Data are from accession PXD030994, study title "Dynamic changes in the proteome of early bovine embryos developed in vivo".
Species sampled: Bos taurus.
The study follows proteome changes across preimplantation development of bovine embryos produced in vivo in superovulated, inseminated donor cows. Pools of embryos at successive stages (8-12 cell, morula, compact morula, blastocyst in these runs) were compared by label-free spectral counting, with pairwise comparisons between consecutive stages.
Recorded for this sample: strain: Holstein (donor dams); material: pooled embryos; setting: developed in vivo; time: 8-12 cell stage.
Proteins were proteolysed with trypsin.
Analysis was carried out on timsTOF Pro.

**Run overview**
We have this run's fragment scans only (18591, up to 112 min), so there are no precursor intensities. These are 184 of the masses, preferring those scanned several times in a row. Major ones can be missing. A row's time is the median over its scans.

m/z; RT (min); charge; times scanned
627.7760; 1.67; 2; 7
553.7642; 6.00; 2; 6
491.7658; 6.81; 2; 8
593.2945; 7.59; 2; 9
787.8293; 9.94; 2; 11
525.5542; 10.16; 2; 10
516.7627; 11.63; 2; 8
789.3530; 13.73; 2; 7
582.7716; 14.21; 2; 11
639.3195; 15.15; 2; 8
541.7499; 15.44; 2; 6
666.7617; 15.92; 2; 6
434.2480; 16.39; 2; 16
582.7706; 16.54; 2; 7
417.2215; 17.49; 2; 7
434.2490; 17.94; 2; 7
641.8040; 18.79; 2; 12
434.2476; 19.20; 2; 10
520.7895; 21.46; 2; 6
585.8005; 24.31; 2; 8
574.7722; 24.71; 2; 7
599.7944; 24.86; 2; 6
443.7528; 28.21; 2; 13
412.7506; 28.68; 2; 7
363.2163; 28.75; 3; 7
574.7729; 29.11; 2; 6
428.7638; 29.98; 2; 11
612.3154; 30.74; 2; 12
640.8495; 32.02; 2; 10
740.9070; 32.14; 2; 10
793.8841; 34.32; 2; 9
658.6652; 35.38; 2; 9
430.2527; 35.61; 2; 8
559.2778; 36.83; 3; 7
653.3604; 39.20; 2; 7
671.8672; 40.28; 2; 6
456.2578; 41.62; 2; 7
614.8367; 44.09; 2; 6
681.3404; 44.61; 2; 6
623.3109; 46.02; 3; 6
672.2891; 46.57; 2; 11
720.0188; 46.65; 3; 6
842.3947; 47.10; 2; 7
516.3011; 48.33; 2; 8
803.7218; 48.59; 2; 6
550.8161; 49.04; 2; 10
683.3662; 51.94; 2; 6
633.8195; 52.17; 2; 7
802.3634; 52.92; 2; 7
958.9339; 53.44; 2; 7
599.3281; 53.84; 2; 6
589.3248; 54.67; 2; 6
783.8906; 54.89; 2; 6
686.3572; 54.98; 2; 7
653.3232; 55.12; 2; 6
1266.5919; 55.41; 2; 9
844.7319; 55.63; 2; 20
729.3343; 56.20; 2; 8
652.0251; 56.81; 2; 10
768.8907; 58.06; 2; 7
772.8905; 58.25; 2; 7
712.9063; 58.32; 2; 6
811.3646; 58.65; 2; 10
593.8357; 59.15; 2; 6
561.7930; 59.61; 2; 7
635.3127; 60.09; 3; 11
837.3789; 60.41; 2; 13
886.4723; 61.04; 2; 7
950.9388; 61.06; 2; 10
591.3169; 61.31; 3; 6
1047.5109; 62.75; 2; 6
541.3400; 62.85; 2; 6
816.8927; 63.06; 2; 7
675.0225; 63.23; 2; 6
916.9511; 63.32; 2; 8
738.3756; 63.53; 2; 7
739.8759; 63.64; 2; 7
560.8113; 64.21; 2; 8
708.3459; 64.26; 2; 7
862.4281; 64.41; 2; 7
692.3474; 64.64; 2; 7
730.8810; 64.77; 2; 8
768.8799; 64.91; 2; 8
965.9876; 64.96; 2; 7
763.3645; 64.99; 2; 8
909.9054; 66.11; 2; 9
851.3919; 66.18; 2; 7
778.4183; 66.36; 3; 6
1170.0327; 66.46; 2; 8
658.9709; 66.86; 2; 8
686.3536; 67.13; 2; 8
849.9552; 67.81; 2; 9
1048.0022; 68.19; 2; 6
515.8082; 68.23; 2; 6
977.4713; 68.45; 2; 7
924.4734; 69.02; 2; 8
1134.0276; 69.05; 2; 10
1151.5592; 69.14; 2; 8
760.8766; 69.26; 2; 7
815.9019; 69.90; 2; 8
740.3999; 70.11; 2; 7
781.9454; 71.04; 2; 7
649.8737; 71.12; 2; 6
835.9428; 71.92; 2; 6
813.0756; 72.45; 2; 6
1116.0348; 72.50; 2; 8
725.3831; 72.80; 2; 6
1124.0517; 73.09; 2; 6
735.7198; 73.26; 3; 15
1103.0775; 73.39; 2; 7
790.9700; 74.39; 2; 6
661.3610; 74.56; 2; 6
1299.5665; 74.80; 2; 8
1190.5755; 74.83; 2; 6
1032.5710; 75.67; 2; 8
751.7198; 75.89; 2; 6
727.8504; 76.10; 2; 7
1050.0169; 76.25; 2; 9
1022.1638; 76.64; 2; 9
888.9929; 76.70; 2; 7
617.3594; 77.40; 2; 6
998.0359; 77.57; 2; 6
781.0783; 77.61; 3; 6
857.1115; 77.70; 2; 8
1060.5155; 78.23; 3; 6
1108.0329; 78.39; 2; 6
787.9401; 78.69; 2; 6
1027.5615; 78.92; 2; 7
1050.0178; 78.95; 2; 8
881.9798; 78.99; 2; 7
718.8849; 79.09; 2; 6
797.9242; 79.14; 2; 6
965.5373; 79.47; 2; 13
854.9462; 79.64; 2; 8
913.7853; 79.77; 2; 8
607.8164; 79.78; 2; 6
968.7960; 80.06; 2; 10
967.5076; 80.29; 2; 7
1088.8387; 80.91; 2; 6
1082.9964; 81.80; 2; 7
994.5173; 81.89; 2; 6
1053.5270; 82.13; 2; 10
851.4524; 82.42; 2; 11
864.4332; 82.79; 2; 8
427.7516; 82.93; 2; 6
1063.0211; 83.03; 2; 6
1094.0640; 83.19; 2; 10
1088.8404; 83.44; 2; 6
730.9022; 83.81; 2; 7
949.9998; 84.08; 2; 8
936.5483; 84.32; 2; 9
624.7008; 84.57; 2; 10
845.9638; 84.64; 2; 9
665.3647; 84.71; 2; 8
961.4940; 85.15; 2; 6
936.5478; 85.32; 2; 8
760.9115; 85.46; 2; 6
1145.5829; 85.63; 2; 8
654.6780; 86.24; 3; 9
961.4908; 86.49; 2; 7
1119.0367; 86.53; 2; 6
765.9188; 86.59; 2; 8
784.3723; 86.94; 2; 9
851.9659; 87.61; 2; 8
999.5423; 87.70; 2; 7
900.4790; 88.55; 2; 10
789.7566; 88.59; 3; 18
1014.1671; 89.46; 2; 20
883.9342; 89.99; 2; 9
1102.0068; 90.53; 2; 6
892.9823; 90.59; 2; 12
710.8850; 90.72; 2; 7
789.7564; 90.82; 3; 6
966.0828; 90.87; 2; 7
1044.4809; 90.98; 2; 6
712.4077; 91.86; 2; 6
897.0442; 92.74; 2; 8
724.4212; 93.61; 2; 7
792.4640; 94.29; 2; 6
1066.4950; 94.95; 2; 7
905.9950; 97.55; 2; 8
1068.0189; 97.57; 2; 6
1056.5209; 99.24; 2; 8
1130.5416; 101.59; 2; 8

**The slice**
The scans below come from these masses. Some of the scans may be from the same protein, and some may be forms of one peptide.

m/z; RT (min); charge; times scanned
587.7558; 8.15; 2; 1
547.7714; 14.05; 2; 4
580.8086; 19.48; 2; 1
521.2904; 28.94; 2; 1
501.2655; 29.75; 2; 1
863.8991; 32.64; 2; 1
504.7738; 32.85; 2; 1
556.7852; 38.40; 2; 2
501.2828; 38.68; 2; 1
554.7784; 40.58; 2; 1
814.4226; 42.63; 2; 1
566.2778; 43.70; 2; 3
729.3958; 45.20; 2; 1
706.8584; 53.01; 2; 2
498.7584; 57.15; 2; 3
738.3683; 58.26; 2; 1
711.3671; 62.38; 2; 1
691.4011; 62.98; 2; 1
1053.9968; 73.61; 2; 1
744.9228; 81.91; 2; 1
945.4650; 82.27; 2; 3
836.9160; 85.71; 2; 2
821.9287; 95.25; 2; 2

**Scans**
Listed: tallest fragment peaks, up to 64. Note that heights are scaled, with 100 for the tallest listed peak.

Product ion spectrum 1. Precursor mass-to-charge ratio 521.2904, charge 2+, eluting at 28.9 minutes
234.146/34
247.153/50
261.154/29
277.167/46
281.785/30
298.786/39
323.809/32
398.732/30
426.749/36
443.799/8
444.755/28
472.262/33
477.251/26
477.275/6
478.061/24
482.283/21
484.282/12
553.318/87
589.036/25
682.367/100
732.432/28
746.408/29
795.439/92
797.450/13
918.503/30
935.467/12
Likeliest peptide: VFLEAHGIR
Confidence: high
Fragment assignments: y5++ = 277.167; y4 = 482.283; y5 = 553.318; y6 = 682.367; y7 = 795.439

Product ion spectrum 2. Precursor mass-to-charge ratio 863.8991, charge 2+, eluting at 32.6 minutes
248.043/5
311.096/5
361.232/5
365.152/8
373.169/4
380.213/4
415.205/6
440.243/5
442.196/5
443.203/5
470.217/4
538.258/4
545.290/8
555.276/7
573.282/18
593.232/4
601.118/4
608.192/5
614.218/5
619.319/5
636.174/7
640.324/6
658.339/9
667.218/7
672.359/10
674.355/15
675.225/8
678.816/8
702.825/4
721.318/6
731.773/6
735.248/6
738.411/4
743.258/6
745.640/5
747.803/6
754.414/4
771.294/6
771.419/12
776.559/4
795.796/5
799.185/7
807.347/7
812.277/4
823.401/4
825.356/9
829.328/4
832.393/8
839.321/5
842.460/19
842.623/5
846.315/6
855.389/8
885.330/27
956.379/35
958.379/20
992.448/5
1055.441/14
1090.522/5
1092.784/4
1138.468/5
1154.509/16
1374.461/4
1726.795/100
Likeliest peptide: IGDSSIVVAGGM[Oxidation]ENM[Oxidation]SK
Confidence: fairly high
Fragment assignments: b4 = 373.169; b5-H2O = 442.196; a6 = 545.290; b6-H2O = 555.276; b6 = 573.282; b7 = 672.359; y6 = 771.294; b8 = 771.419; y16++ = 807.347; b9 = 842.460; precursor-NH3++ = 855.389; y8 = 885.330; y9 = 956.379; y10 = 1055.441; y11 = 1154.509; precursor = 1726.795

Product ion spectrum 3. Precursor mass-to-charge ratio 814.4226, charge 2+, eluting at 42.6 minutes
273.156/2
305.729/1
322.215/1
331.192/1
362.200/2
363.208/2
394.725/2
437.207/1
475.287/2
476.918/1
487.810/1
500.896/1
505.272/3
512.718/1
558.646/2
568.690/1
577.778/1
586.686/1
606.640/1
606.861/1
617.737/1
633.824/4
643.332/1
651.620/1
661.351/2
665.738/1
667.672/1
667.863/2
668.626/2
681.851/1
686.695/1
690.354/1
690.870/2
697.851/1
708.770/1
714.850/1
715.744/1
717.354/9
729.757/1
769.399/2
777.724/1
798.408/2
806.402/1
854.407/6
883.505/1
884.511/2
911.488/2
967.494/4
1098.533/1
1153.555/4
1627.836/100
Likeliest peptide: TFIIGELHPDDRSK
Confidence: high
Fragment assignments: b3 = 362.200; b4 = 475.287; y4 = 505.272; y11++ = 633.824; b6-H2O = 643.332; b6 = 661.351; y12-NH3++ = 681.851; y12++ = 690.354; b12++ = 697.851; y6 = 717.354; y7 = 854.407; a8 = 883.505; b8 = 911.488; y8 = 967.494; y10 = 1153.555; precursor = 1627.836

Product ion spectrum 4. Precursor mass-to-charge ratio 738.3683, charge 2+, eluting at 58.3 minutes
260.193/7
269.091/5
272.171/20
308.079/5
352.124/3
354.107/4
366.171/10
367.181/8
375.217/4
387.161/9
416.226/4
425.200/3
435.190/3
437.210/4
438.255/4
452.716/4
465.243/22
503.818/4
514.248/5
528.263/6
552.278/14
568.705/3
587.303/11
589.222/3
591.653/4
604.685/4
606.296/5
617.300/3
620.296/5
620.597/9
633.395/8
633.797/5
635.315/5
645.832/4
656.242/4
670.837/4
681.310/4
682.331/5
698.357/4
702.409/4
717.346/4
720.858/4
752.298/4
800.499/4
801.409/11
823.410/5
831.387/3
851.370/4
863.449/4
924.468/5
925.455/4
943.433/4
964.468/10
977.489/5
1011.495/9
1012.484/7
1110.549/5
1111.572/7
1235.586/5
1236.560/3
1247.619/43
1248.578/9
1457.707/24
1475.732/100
Likeliest peptide: DLHVSTAEFTDLK
Confidence: high
Fragment assignments: y2 = 260.193; b3 = 366.171; y3 = 375.217; b4 = 465.243; b5 = 552.278; y5-NH3 = 606.296; b6-H2O = 635.315; y7 = 823.410; y8 = 924.468; y9 = 1011.495; y10 = 1110.549; y11 = 1247.619; precursor = 1475.732

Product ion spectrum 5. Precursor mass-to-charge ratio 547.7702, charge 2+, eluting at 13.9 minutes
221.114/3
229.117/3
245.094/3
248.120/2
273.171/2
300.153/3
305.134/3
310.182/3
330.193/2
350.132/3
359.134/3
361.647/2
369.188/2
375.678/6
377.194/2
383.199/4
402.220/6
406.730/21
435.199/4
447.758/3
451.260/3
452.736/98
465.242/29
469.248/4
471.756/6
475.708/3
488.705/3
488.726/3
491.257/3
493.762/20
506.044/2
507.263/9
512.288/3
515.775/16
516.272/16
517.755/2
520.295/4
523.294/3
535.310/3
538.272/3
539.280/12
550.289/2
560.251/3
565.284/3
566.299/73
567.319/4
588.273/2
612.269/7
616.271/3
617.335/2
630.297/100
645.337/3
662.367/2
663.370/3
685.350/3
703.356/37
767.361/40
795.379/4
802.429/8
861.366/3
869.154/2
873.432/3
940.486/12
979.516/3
Likeliest peptide: DLVHPM[Oxidation]NPR
Confidence: high
Fragment assignments: b2 = 229.117; y3-NH3 = 369.188; b4 = 465.242; y4-CH4SO = 469.248; precursor-CH4SO++ = 515.775; precursor-CH4SO++ 13C = 516.272; y5-CH4SO = 566.299; y5 = 630.297; b6-CH4SO = 645.337; y6-CH4SO = 703.356; y6 = 767.361; y7-CH4SO = 802.429; y8 = 979.516

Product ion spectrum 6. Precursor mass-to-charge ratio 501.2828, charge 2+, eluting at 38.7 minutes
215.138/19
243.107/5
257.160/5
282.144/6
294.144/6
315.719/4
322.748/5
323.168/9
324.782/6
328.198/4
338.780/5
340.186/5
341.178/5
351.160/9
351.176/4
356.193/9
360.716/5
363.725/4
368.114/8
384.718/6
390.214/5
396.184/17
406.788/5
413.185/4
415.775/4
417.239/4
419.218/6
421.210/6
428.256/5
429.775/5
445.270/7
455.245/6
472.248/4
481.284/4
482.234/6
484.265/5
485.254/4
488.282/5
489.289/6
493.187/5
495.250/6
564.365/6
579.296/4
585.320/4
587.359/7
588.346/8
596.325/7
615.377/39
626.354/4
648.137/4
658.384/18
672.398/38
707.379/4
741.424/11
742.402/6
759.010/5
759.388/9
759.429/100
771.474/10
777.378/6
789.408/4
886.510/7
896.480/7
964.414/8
Likeliest peptide: ELSGLGNALK
Confidence: medium
Fragment assignments: a2 = 215.138; internal GNA = 243.107; y7-NH3++ = 328.198; internal LGNA = 356.193; y4-NH3 = 428.256; y4 = 445.270; y6 = 615.377; y7 = 672.398; y8-H2O = 741.424; y8-NH3 = 742.402; y8 = 759.429

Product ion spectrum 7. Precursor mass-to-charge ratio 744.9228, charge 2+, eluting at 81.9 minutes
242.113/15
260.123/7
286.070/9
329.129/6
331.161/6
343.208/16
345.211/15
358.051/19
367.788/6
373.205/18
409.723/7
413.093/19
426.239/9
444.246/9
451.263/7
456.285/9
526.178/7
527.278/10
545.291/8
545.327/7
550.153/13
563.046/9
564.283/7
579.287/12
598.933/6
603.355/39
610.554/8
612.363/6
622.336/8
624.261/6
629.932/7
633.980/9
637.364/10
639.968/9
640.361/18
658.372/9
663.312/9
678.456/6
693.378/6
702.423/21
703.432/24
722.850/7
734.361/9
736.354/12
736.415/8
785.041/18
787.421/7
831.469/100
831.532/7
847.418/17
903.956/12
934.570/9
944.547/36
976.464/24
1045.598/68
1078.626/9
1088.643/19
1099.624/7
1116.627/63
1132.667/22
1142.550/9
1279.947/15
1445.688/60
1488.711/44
Likeliest peptide: TTGIATIEVFLPAR
Confidence: high
Fragment assignments: b3-H2O = 242.113; b3 = 260.123; y3 = 343.208; a4 = 345.211; b4 = 373.205; b5-H2O = 426.239; b5 = 444.246; y4 = 456.285; b6-H2O = 527.278; b6 = 545.291; y5 = 603.355; b7-H2O = 640.361; b7 = 658.372; y6 = 702.423; precursor-NH3++ = 736.415; b8 = 787.421; y7 = 831.469; y8 = 944.547; y9 = 1045.598; y10-NH3 = 1099.624; y10 = 1116.627

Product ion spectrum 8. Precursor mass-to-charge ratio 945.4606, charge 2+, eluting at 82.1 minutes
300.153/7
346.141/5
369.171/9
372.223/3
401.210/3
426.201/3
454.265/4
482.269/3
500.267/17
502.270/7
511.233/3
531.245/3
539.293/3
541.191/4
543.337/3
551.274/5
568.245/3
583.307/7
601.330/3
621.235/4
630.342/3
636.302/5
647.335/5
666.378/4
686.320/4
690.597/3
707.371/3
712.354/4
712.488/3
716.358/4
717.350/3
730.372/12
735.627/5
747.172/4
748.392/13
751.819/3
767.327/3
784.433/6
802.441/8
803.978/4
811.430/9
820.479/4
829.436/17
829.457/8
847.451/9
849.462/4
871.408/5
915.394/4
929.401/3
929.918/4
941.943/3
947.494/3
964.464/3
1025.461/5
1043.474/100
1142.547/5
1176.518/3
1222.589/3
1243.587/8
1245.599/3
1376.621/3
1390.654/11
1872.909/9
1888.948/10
Likeliest peptide: DALSLFTVPEDC[Carbamidomethyl]PIGQK
Confidence: fairly high
Fragment assignments: b3 = 300.153; b4-H2O = 369.171; b5 = 500.267; b6 = 647.335; b7-H2O = 730.372; b8-H2O = 829.436; b8 = 847.451; y8-NH3 = 929.401; y9-H2O = 1025.461; y9 = 1043.474; y10 = 1142.547; y11 = 1243.587; y12 = 1390.654

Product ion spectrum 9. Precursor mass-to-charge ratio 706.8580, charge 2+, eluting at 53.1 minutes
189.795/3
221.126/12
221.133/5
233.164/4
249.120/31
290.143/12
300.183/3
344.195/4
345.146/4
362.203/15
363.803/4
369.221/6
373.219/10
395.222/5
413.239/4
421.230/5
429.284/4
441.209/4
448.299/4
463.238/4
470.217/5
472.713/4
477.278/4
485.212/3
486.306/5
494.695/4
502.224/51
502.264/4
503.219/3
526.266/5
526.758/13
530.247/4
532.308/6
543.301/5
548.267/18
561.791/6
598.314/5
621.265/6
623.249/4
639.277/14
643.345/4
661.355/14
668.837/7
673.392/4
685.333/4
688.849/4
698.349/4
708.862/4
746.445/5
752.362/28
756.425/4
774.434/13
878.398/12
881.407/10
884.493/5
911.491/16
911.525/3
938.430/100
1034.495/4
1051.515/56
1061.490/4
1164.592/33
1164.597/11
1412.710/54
Compared with scan 3, this peptide measures about 215.13 Da lighter. The peaks in common include that scan's b3, b6 and b8. Moved by the same mass: that scan's y4 to 290.143 (y2 here), y6 to 502.224 (y4 here), y7 to 639.277 (y5 here), y8 to 752.362 (y6 here), y10 to 938.430 (y8 here).
Likeliest peptide: TFIIGELHPDDR
Confidence: high
Fragment assignments: a2 = 221.126; b2 = 249.120; y2 = 290.143; b3-H2O = 344.195; b3 = 362.203; internal IIGE = 413.239; y7++ = 441.209; y4 = 502.224; y9++ = 526.266; b5 = 532.308; y5-H2O = 621.265; y5 = 639.277; b6-H2O = 643.345; b6 = 661.355; precursor-NH3++ = 698.349; a7 = 746.445; y6 = 752.362; b7-H2O = 756.425; b7 = 774.434; y7 = 881.407; b8 = 911.491; y8 = 938.430; y9-NH3 = 1034.495; y9 = 1051.515; y10 = 1164.597; precursor = 1412.710

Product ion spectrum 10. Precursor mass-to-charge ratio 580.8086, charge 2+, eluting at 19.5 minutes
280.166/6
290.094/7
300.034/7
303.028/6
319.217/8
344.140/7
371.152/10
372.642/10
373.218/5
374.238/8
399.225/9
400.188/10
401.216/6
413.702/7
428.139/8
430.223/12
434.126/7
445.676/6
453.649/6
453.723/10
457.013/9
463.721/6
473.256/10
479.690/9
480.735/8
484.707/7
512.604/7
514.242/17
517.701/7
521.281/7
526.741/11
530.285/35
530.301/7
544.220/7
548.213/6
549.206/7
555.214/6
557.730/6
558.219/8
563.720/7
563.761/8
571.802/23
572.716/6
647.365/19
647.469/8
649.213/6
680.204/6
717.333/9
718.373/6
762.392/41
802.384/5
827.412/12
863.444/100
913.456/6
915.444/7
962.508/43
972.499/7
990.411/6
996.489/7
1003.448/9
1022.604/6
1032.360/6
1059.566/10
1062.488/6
Likeliest peptide: TPVTDTATGAVK
Confidence: high
Fragment assignments: b3-H2O = 280.166; y4 = 374.238; b4 = 399.225; y10-NH3++ = 473.256; b5 = 514.242; y11-H2O++ = 521.281; y11++ = 530.285; precursor-H2O++ = 571.802; y7 = 647.365; y8 = 762.392; y9 = 863.444; b10 = 915.444; y10 = 962.508; b11-H2O = 996.489; y11 = 1059.566

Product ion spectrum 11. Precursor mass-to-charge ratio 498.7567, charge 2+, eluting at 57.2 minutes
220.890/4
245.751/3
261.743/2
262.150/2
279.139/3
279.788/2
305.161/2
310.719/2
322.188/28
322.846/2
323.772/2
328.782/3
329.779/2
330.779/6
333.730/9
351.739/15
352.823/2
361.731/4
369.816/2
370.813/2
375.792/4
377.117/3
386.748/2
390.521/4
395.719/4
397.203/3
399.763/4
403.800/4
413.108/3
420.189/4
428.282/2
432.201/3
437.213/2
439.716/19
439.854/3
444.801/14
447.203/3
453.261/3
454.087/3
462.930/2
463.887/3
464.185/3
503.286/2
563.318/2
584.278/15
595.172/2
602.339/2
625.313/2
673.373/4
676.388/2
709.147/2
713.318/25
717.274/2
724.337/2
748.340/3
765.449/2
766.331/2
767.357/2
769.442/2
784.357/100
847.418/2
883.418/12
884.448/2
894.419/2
Likeliest peptide: LVAEFDFR
Confidence: high
Fragment assignments: y2-NH3 = 305.161; y2 = 322.188; y3-NH3 = 420.189; y3 = 437.213; y4 = 584.278; y5 = 713.318; y6-H2O = 766.331; y6 = 784.357; y7 = 883.418

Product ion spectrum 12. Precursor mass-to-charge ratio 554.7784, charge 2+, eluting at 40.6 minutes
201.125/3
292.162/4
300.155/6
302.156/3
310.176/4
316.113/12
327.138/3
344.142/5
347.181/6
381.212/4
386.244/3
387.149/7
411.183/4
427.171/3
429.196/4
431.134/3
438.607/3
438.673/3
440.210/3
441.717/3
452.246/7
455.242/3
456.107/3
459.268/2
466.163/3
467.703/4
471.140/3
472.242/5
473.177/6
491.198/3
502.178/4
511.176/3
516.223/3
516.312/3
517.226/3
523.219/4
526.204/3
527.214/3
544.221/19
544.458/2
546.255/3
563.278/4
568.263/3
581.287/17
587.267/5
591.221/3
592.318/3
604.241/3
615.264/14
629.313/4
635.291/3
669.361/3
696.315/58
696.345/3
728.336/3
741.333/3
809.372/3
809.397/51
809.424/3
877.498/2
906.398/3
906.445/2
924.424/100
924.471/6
Likeliest peptide: ALDLDEAAYK
Confidence: high
Fragment assignments: y2-H2O = 292.162; b3 = 300.155; y2 = 310.176; internal DEA = 316.113; internal DLD = 344.142; y3 = 381.212; internal DEAA = 387.149; internal LDEA = 429.196; y4 = 452.246; precursor-NH3++ = 546.255; y5-H2O = 563.278; y5 = 581.287; y6 = 696.315; b7 = 728.336; y7 = 809.397; y8-H2O = 906.398; y8 = 924.424

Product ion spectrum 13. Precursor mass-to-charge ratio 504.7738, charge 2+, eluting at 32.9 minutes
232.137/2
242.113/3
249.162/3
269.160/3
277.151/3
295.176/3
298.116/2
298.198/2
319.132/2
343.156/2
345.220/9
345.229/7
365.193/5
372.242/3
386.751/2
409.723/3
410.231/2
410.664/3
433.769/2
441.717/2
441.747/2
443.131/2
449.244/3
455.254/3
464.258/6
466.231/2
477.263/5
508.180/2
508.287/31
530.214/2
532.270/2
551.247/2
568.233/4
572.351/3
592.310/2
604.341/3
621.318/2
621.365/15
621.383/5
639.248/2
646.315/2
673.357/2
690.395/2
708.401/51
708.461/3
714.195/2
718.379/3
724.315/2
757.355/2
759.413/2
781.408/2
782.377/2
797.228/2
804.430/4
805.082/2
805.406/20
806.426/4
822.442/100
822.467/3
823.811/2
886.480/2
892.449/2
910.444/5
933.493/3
Likeliest peptide: SVNSLYLGR
Confidence: high
Fragment assignments: y2 = 232.137; internal LY = 277.151; y3 = 345.220; internal SLYL = 477.263; y4 = 508.287; y5-NH3 = 604.341; y5 = 621.365; b6-H2O = 646.315; y6-H2O = 690.395; y6 = 708.401; b7-H2O = 759.413; y7-H2O = 804.430; y7-NH3 = 805.406; y7 = 822.442

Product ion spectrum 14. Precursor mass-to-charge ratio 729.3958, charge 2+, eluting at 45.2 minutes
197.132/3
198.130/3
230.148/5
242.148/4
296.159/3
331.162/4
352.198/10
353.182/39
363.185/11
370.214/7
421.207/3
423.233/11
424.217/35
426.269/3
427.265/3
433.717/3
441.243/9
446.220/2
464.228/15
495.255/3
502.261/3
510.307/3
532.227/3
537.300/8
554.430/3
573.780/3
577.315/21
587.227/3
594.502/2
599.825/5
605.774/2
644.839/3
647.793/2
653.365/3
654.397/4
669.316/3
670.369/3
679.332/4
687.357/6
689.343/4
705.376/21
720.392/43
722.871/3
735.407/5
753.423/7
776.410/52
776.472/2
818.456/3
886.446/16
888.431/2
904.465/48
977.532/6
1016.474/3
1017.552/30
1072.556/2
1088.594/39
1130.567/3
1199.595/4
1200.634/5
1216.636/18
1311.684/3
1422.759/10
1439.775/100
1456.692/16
Likeliest peptide: QLQALQAQLTDTK
Confidence: high
Fragment assignments: y2-H2O = 230.148; b2 = 242.148; b3-H2O = 352.198; b3-NH3 = 353.182; y3 = 363.185; b4-H2O = 423.233; b4-NH3 = 424.217; internal LQAL = 426.269; b4 = 441.243; y4-H2O = 446.220; y4 = 464.228; b5-NH3 = 537.300; y5 = 577.315; y11-H2O++ = 599.825; y6-H2O = 687.357; y6 = 705.376; precursor-H2O++ = 720.392; b7-H2O = 735.407; b7 = 753.423; y7 = 776.410; y8-H2O = 886.446; y8 = 904.465; b9-NH3 = 977.532; y9 = 1017.552; y10 = 1088.594; y11 = 1216.636; b12 = 1311.684

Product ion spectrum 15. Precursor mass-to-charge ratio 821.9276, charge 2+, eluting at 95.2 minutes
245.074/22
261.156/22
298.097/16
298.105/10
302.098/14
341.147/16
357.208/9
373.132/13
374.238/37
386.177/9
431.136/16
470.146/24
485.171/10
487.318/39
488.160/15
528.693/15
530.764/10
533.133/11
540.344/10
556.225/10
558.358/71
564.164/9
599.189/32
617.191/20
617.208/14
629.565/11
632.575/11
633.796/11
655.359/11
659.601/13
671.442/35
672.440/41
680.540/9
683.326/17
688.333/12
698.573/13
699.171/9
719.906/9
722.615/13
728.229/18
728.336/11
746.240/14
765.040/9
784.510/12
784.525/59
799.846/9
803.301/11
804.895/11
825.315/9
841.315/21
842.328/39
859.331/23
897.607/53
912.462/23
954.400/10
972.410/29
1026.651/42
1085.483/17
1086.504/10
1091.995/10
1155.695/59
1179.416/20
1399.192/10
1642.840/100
Likeliest peptide: EDADGEELLLALLNK
Confidence: high
Fragment assignments: b2 = 245.074; y2 = 261.156; b3-H2O = 298.105; internal DAD = 302.098; y3-NH3 = 357.208; internal ADGE = 373.132; y3 = 374.238; b4 = 431.136; b5-H2O = 470.146; y4 = 487.318; b5 = 488.160; y5 = 558.358; b6-H2O = 599.189; b6 = 617.208; y12-H2O++ = 655.359; y6 = 671.442; b7-H2O = 728.229; b7 = 746.240; y7 = 784.525; b8-H2O = 841.315; b8 = 859.331; y8 = 897.607; b9-H2O = 954.400; b9 = 972.410; y9 = 1026.651; b10 = 1085.483; y10 = 1155.695; precursor = 1642.840

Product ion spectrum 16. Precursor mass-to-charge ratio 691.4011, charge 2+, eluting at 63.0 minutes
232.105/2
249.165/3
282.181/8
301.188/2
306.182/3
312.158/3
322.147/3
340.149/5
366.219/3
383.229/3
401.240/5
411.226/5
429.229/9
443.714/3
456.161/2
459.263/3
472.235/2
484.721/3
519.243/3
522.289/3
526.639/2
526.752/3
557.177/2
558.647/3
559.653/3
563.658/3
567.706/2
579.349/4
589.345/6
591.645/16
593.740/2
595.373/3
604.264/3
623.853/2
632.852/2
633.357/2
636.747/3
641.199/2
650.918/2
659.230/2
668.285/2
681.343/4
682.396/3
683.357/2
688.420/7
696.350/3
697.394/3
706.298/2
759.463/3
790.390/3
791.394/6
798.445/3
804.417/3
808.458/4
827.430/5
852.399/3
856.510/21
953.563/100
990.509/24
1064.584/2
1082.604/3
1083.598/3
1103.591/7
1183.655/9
Likeliest peptide: VVTEPPAVTLLDK
Confidence: high
Fragment assignments: b3-H2O = 282.181; a4 = 401.240; b4-H2O = 411.226; b4 = 429.229; internal PPAVTL = 579.349; y5 = 589.345; y12-H2O++ = 632.852; y12-NH3++ = 633.357; precursor-H2O++ = 682.396; y6 = 688.420; y7 = 759.463; y8 = 856.510; y9 = 953.563; y10-H2O = 1064.584; y10 = 1082.604; y11 = 1183.655

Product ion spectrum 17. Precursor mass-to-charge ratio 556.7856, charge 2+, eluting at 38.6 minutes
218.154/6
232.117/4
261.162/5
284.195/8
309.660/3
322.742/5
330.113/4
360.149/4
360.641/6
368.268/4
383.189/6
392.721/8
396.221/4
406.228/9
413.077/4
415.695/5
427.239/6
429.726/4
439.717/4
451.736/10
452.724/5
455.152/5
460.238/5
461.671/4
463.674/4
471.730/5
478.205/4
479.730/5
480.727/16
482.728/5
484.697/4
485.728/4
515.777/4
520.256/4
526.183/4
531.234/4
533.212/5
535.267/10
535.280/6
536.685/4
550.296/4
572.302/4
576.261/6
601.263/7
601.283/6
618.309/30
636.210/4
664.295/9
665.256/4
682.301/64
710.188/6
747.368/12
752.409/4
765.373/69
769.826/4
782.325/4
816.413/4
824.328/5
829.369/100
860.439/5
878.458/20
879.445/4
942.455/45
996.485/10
Likeliest peptide: GLIFM[Oxidation]ETSAK
Confidence: high
Fragment assignments: b3 = 284.195; y4 = 406.228; y8++ = 471.730; y5 = 535.267; y6-CH4SO = 618.309; y6-H2O = 664.295; y6 = 682.301; y7-CH4SO = 765.373; y7 = 829.369; y8-CH4SO = 878.458; y8 = 942.455

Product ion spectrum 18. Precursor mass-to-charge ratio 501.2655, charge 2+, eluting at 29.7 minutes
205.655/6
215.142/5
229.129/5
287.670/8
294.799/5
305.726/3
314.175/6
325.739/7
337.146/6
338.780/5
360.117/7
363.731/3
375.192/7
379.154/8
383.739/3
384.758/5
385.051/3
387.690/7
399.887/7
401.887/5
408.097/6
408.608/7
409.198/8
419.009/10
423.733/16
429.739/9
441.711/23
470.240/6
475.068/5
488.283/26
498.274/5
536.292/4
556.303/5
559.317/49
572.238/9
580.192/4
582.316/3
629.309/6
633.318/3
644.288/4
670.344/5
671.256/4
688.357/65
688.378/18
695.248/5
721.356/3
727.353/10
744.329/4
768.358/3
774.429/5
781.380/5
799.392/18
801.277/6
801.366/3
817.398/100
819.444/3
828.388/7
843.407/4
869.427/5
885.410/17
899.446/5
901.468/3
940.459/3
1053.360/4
Likeliest peptide: ALEEALEAR
Confidence: high
Fragment assignments: y2-NH3 = 229.129; b3 = 314.175; y3 = 375.192; y7++ = 409.198; y4 = 488.283; y5 = 559.317; y6-H2O = 670.344; y6 = 688.357; y7-H2O = 799.392; y7 = 817.398

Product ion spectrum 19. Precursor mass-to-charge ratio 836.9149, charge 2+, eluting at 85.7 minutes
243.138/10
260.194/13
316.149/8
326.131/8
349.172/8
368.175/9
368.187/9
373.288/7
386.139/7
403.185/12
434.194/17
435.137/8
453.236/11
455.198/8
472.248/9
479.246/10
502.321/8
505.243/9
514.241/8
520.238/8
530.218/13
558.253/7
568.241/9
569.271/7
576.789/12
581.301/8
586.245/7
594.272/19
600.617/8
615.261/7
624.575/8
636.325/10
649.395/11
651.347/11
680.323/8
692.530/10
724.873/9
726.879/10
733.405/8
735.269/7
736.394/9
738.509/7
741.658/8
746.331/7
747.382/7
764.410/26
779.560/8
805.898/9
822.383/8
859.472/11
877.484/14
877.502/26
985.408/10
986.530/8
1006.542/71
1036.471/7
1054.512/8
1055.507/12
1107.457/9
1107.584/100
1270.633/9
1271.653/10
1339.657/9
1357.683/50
Likeliest peptide: DSISYTELDFELIK
Confidence: high
Fragment assignments: y2 = 260.194; b3 = 316.149; y3 = 373.288; b4 = 403.185; y4 = 502.321; y5 = 649.395; y12-H2O++ = 726.879; y6-NH3 = 747.382; y6 = 764.410; y7 = 877.502; y8 = 1006.542; y9 = 1107.584; y10 = 1270.633; y11-H2O = 1339.657; y11 = 1357.683

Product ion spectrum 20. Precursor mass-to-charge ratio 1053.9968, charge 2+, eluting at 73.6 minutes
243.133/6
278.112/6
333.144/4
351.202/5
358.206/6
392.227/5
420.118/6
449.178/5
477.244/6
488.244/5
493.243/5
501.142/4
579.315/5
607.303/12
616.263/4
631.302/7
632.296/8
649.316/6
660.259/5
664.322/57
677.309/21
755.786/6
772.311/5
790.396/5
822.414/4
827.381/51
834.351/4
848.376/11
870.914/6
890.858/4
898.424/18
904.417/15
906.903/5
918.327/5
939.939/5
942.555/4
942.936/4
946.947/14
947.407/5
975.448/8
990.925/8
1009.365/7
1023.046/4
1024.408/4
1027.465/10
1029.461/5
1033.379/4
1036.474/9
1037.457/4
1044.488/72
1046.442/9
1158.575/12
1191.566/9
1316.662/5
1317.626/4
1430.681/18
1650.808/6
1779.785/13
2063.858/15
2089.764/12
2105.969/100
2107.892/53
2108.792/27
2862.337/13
Likeliest peptide: DVLEGYNGTIFAYGQTSSGK
Confidence: high
Fragment assignments: internal LE = 243.133; internal YN = 278.112; y6 = 607.303; a6 = 649.316; y7 = 664.322; b6 = 677.309; y8 = 827.381; b8 = 848.376; y9 = 898.424; y18++ = 946.947; y10-H2O = 1027.465; b10-H2O = 1044.488; y11 = 1158.575; b11-H2O = 1191.566; y13 = 1316.662; y14 = 1430.681; y17 = 1779.785

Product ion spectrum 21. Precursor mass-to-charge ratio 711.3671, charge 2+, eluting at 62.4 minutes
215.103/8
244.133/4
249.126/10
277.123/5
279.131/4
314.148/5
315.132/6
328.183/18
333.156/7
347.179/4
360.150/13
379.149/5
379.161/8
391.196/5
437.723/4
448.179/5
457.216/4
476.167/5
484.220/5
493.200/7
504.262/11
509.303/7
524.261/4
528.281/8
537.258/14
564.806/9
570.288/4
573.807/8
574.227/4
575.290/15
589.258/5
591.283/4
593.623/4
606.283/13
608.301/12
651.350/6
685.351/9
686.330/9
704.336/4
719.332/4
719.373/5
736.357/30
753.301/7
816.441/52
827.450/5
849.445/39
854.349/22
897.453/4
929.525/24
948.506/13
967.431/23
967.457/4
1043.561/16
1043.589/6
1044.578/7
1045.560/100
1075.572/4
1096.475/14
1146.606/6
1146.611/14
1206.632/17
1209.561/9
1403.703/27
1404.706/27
Likeliest peptide: NTYNILQAELDK
Confidence: high
Fragment assignments: y2-H2O = 244.133; b3 = 379.161; internal YNI = 391.196; b4-NH3 = 476.167; b4 = 493.200; y4 = 504.262; y5 = 575.290; b5-NH3 = 589.258; b5 = 606.283; y6-H2O = 685.351; y6-NH3 = 686.330; b6 = 719.373; y7 = 816.441; y8 = 929.525; y9 = 1043.561; y10 = 1206.632

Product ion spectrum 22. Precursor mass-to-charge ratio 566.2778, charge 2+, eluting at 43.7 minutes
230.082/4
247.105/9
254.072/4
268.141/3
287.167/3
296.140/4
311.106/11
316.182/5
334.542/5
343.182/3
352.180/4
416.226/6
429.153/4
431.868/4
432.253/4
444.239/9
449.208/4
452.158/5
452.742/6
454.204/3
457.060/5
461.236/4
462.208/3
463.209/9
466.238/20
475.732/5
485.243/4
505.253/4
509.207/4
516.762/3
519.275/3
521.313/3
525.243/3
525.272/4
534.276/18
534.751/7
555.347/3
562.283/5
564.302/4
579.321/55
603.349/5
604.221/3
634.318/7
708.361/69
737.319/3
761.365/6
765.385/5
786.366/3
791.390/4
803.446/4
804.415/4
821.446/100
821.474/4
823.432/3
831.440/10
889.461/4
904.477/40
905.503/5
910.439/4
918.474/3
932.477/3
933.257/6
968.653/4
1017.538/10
Likeliest peptide: YM[Oxidation]LELYQR
Confidence: high
Fragment assignments: b2-CH4SO = 247.105; b2 = 311.106; y3-NH3 = 449.208; y3 = 466.238; internal LELY = 519.275; precursor-CH4SO++ = 534.276; y4 = 579.321; y5 = 708.361; y6-NH3 = 804.415; y6 = 821.446; y7-CH4SO = 904.477

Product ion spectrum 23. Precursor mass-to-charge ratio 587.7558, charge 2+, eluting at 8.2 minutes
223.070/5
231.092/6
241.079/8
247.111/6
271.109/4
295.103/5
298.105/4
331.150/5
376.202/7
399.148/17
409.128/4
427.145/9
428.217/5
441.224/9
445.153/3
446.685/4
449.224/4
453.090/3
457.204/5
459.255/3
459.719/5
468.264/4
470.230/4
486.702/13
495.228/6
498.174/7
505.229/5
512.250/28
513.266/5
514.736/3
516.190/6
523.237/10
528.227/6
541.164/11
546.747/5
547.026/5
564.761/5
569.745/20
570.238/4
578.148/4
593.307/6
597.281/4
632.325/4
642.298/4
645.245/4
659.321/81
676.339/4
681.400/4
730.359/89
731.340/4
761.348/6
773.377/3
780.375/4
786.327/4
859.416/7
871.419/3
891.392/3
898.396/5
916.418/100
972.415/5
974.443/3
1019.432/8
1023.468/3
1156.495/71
Likeliest peptide: EEGEAFAREH
Confidence: high
Fragment assignments: a2 = 231.092; b2-H2O = 241.079; b3-H2O = 298.105; b4-H2O = 427.145; y3 = 441.224; b4 = 445.153; y4-NH3 = 495.228; b5-H2O = 498.174; y4 = 512.250; b5 = 516.190; y9++ = 523.237; y5-NH3 = 642.298; b6-H2O = 645.245; y5 = 659.321; y6 = 730.359; y7 = 859.416; y8-H2O = 898.396; y8 = 916.418; b9 = 1019.432

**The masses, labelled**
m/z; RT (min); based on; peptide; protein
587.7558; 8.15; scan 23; EEGEAFAREH; RAB2A
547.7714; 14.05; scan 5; DLVHPM[Oxidation]NPR; GAS6
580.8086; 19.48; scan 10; TPVTDTATGAVK; ACADVL
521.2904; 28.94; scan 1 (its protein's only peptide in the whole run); VFLEAHGIR; CPA1 (rests on one peptide)
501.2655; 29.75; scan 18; ALEEALEAR; MYH10
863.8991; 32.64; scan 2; IGDSSIVVAGGM[Oxidation]ENM[Oxidation]SK; ACAT2
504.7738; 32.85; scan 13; SVNSLYLGR; GAS6
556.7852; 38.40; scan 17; GLIFM[Oxidation]ETSAK; RAB2A
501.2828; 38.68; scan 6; ELSGLGNALK (uncertain); ACADVL, if the peptide is right
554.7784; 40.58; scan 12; ALDLDEAAYK; GAS6
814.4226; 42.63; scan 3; TFIIGELHPDDRSK; CYB5A
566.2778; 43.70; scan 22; YM[Oxidation]LELYQR; BMP15
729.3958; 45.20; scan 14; QLQALQAQLTDTK; MYH10
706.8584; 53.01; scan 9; TFIIGELHPDDR; CYB5A
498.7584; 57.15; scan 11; LVAEFDFR; GAS6
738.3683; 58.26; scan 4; DLHVSTAEFTDLK; ZW10
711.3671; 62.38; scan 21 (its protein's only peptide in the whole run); NTYNILQAELDK; CENPF (rests on one peptide)
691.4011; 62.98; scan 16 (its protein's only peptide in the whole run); VVTEPPAVTLLDK; LRRC8E (rests on one peptide)
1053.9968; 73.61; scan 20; DVLEGYNGTIFAYGQTSSGK; KIF5B
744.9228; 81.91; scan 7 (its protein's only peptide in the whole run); TTGIATIEVFLPAR; NUB1 (rests on one peptide)
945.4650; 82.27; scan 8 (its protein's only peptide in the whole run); DALSLFTVPEDC[Carbamidomethyl]PIGQK; AMPD3 (rests on one peptide)
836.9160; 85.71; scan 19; DSISYTELDFELIK; OLFM4
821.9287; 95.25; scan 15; EDADGEELLLALLNK; UTS2B

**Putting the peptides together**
- Scans 3 and 9: 2 peptides of Cytochrome b5 (CYB5A, P00171). These scans cover residues 78-91 of its 134 residues.
- Scans 5, 11, 12 and 13: 4 peptides of Growth arrest-specific protein 6 (GAS6, A0AAA9SCN2). These scans cover residues 286-294, 314-321, 427-435 and 646-655 of its 671 residues.
- Scans 14 and 18: 2 peptides of Myosin-10 (MYH10, Q27991). These scans cover residues 1365-1377 and 1491-1499 of its 1976 residues.
- Scans 17 and 23: 2 peptides of RAB2A, member RAS oncogene family (RAB2A, A0A3Q1MHX8). These scans cover residues 149-168 of its 229 residues.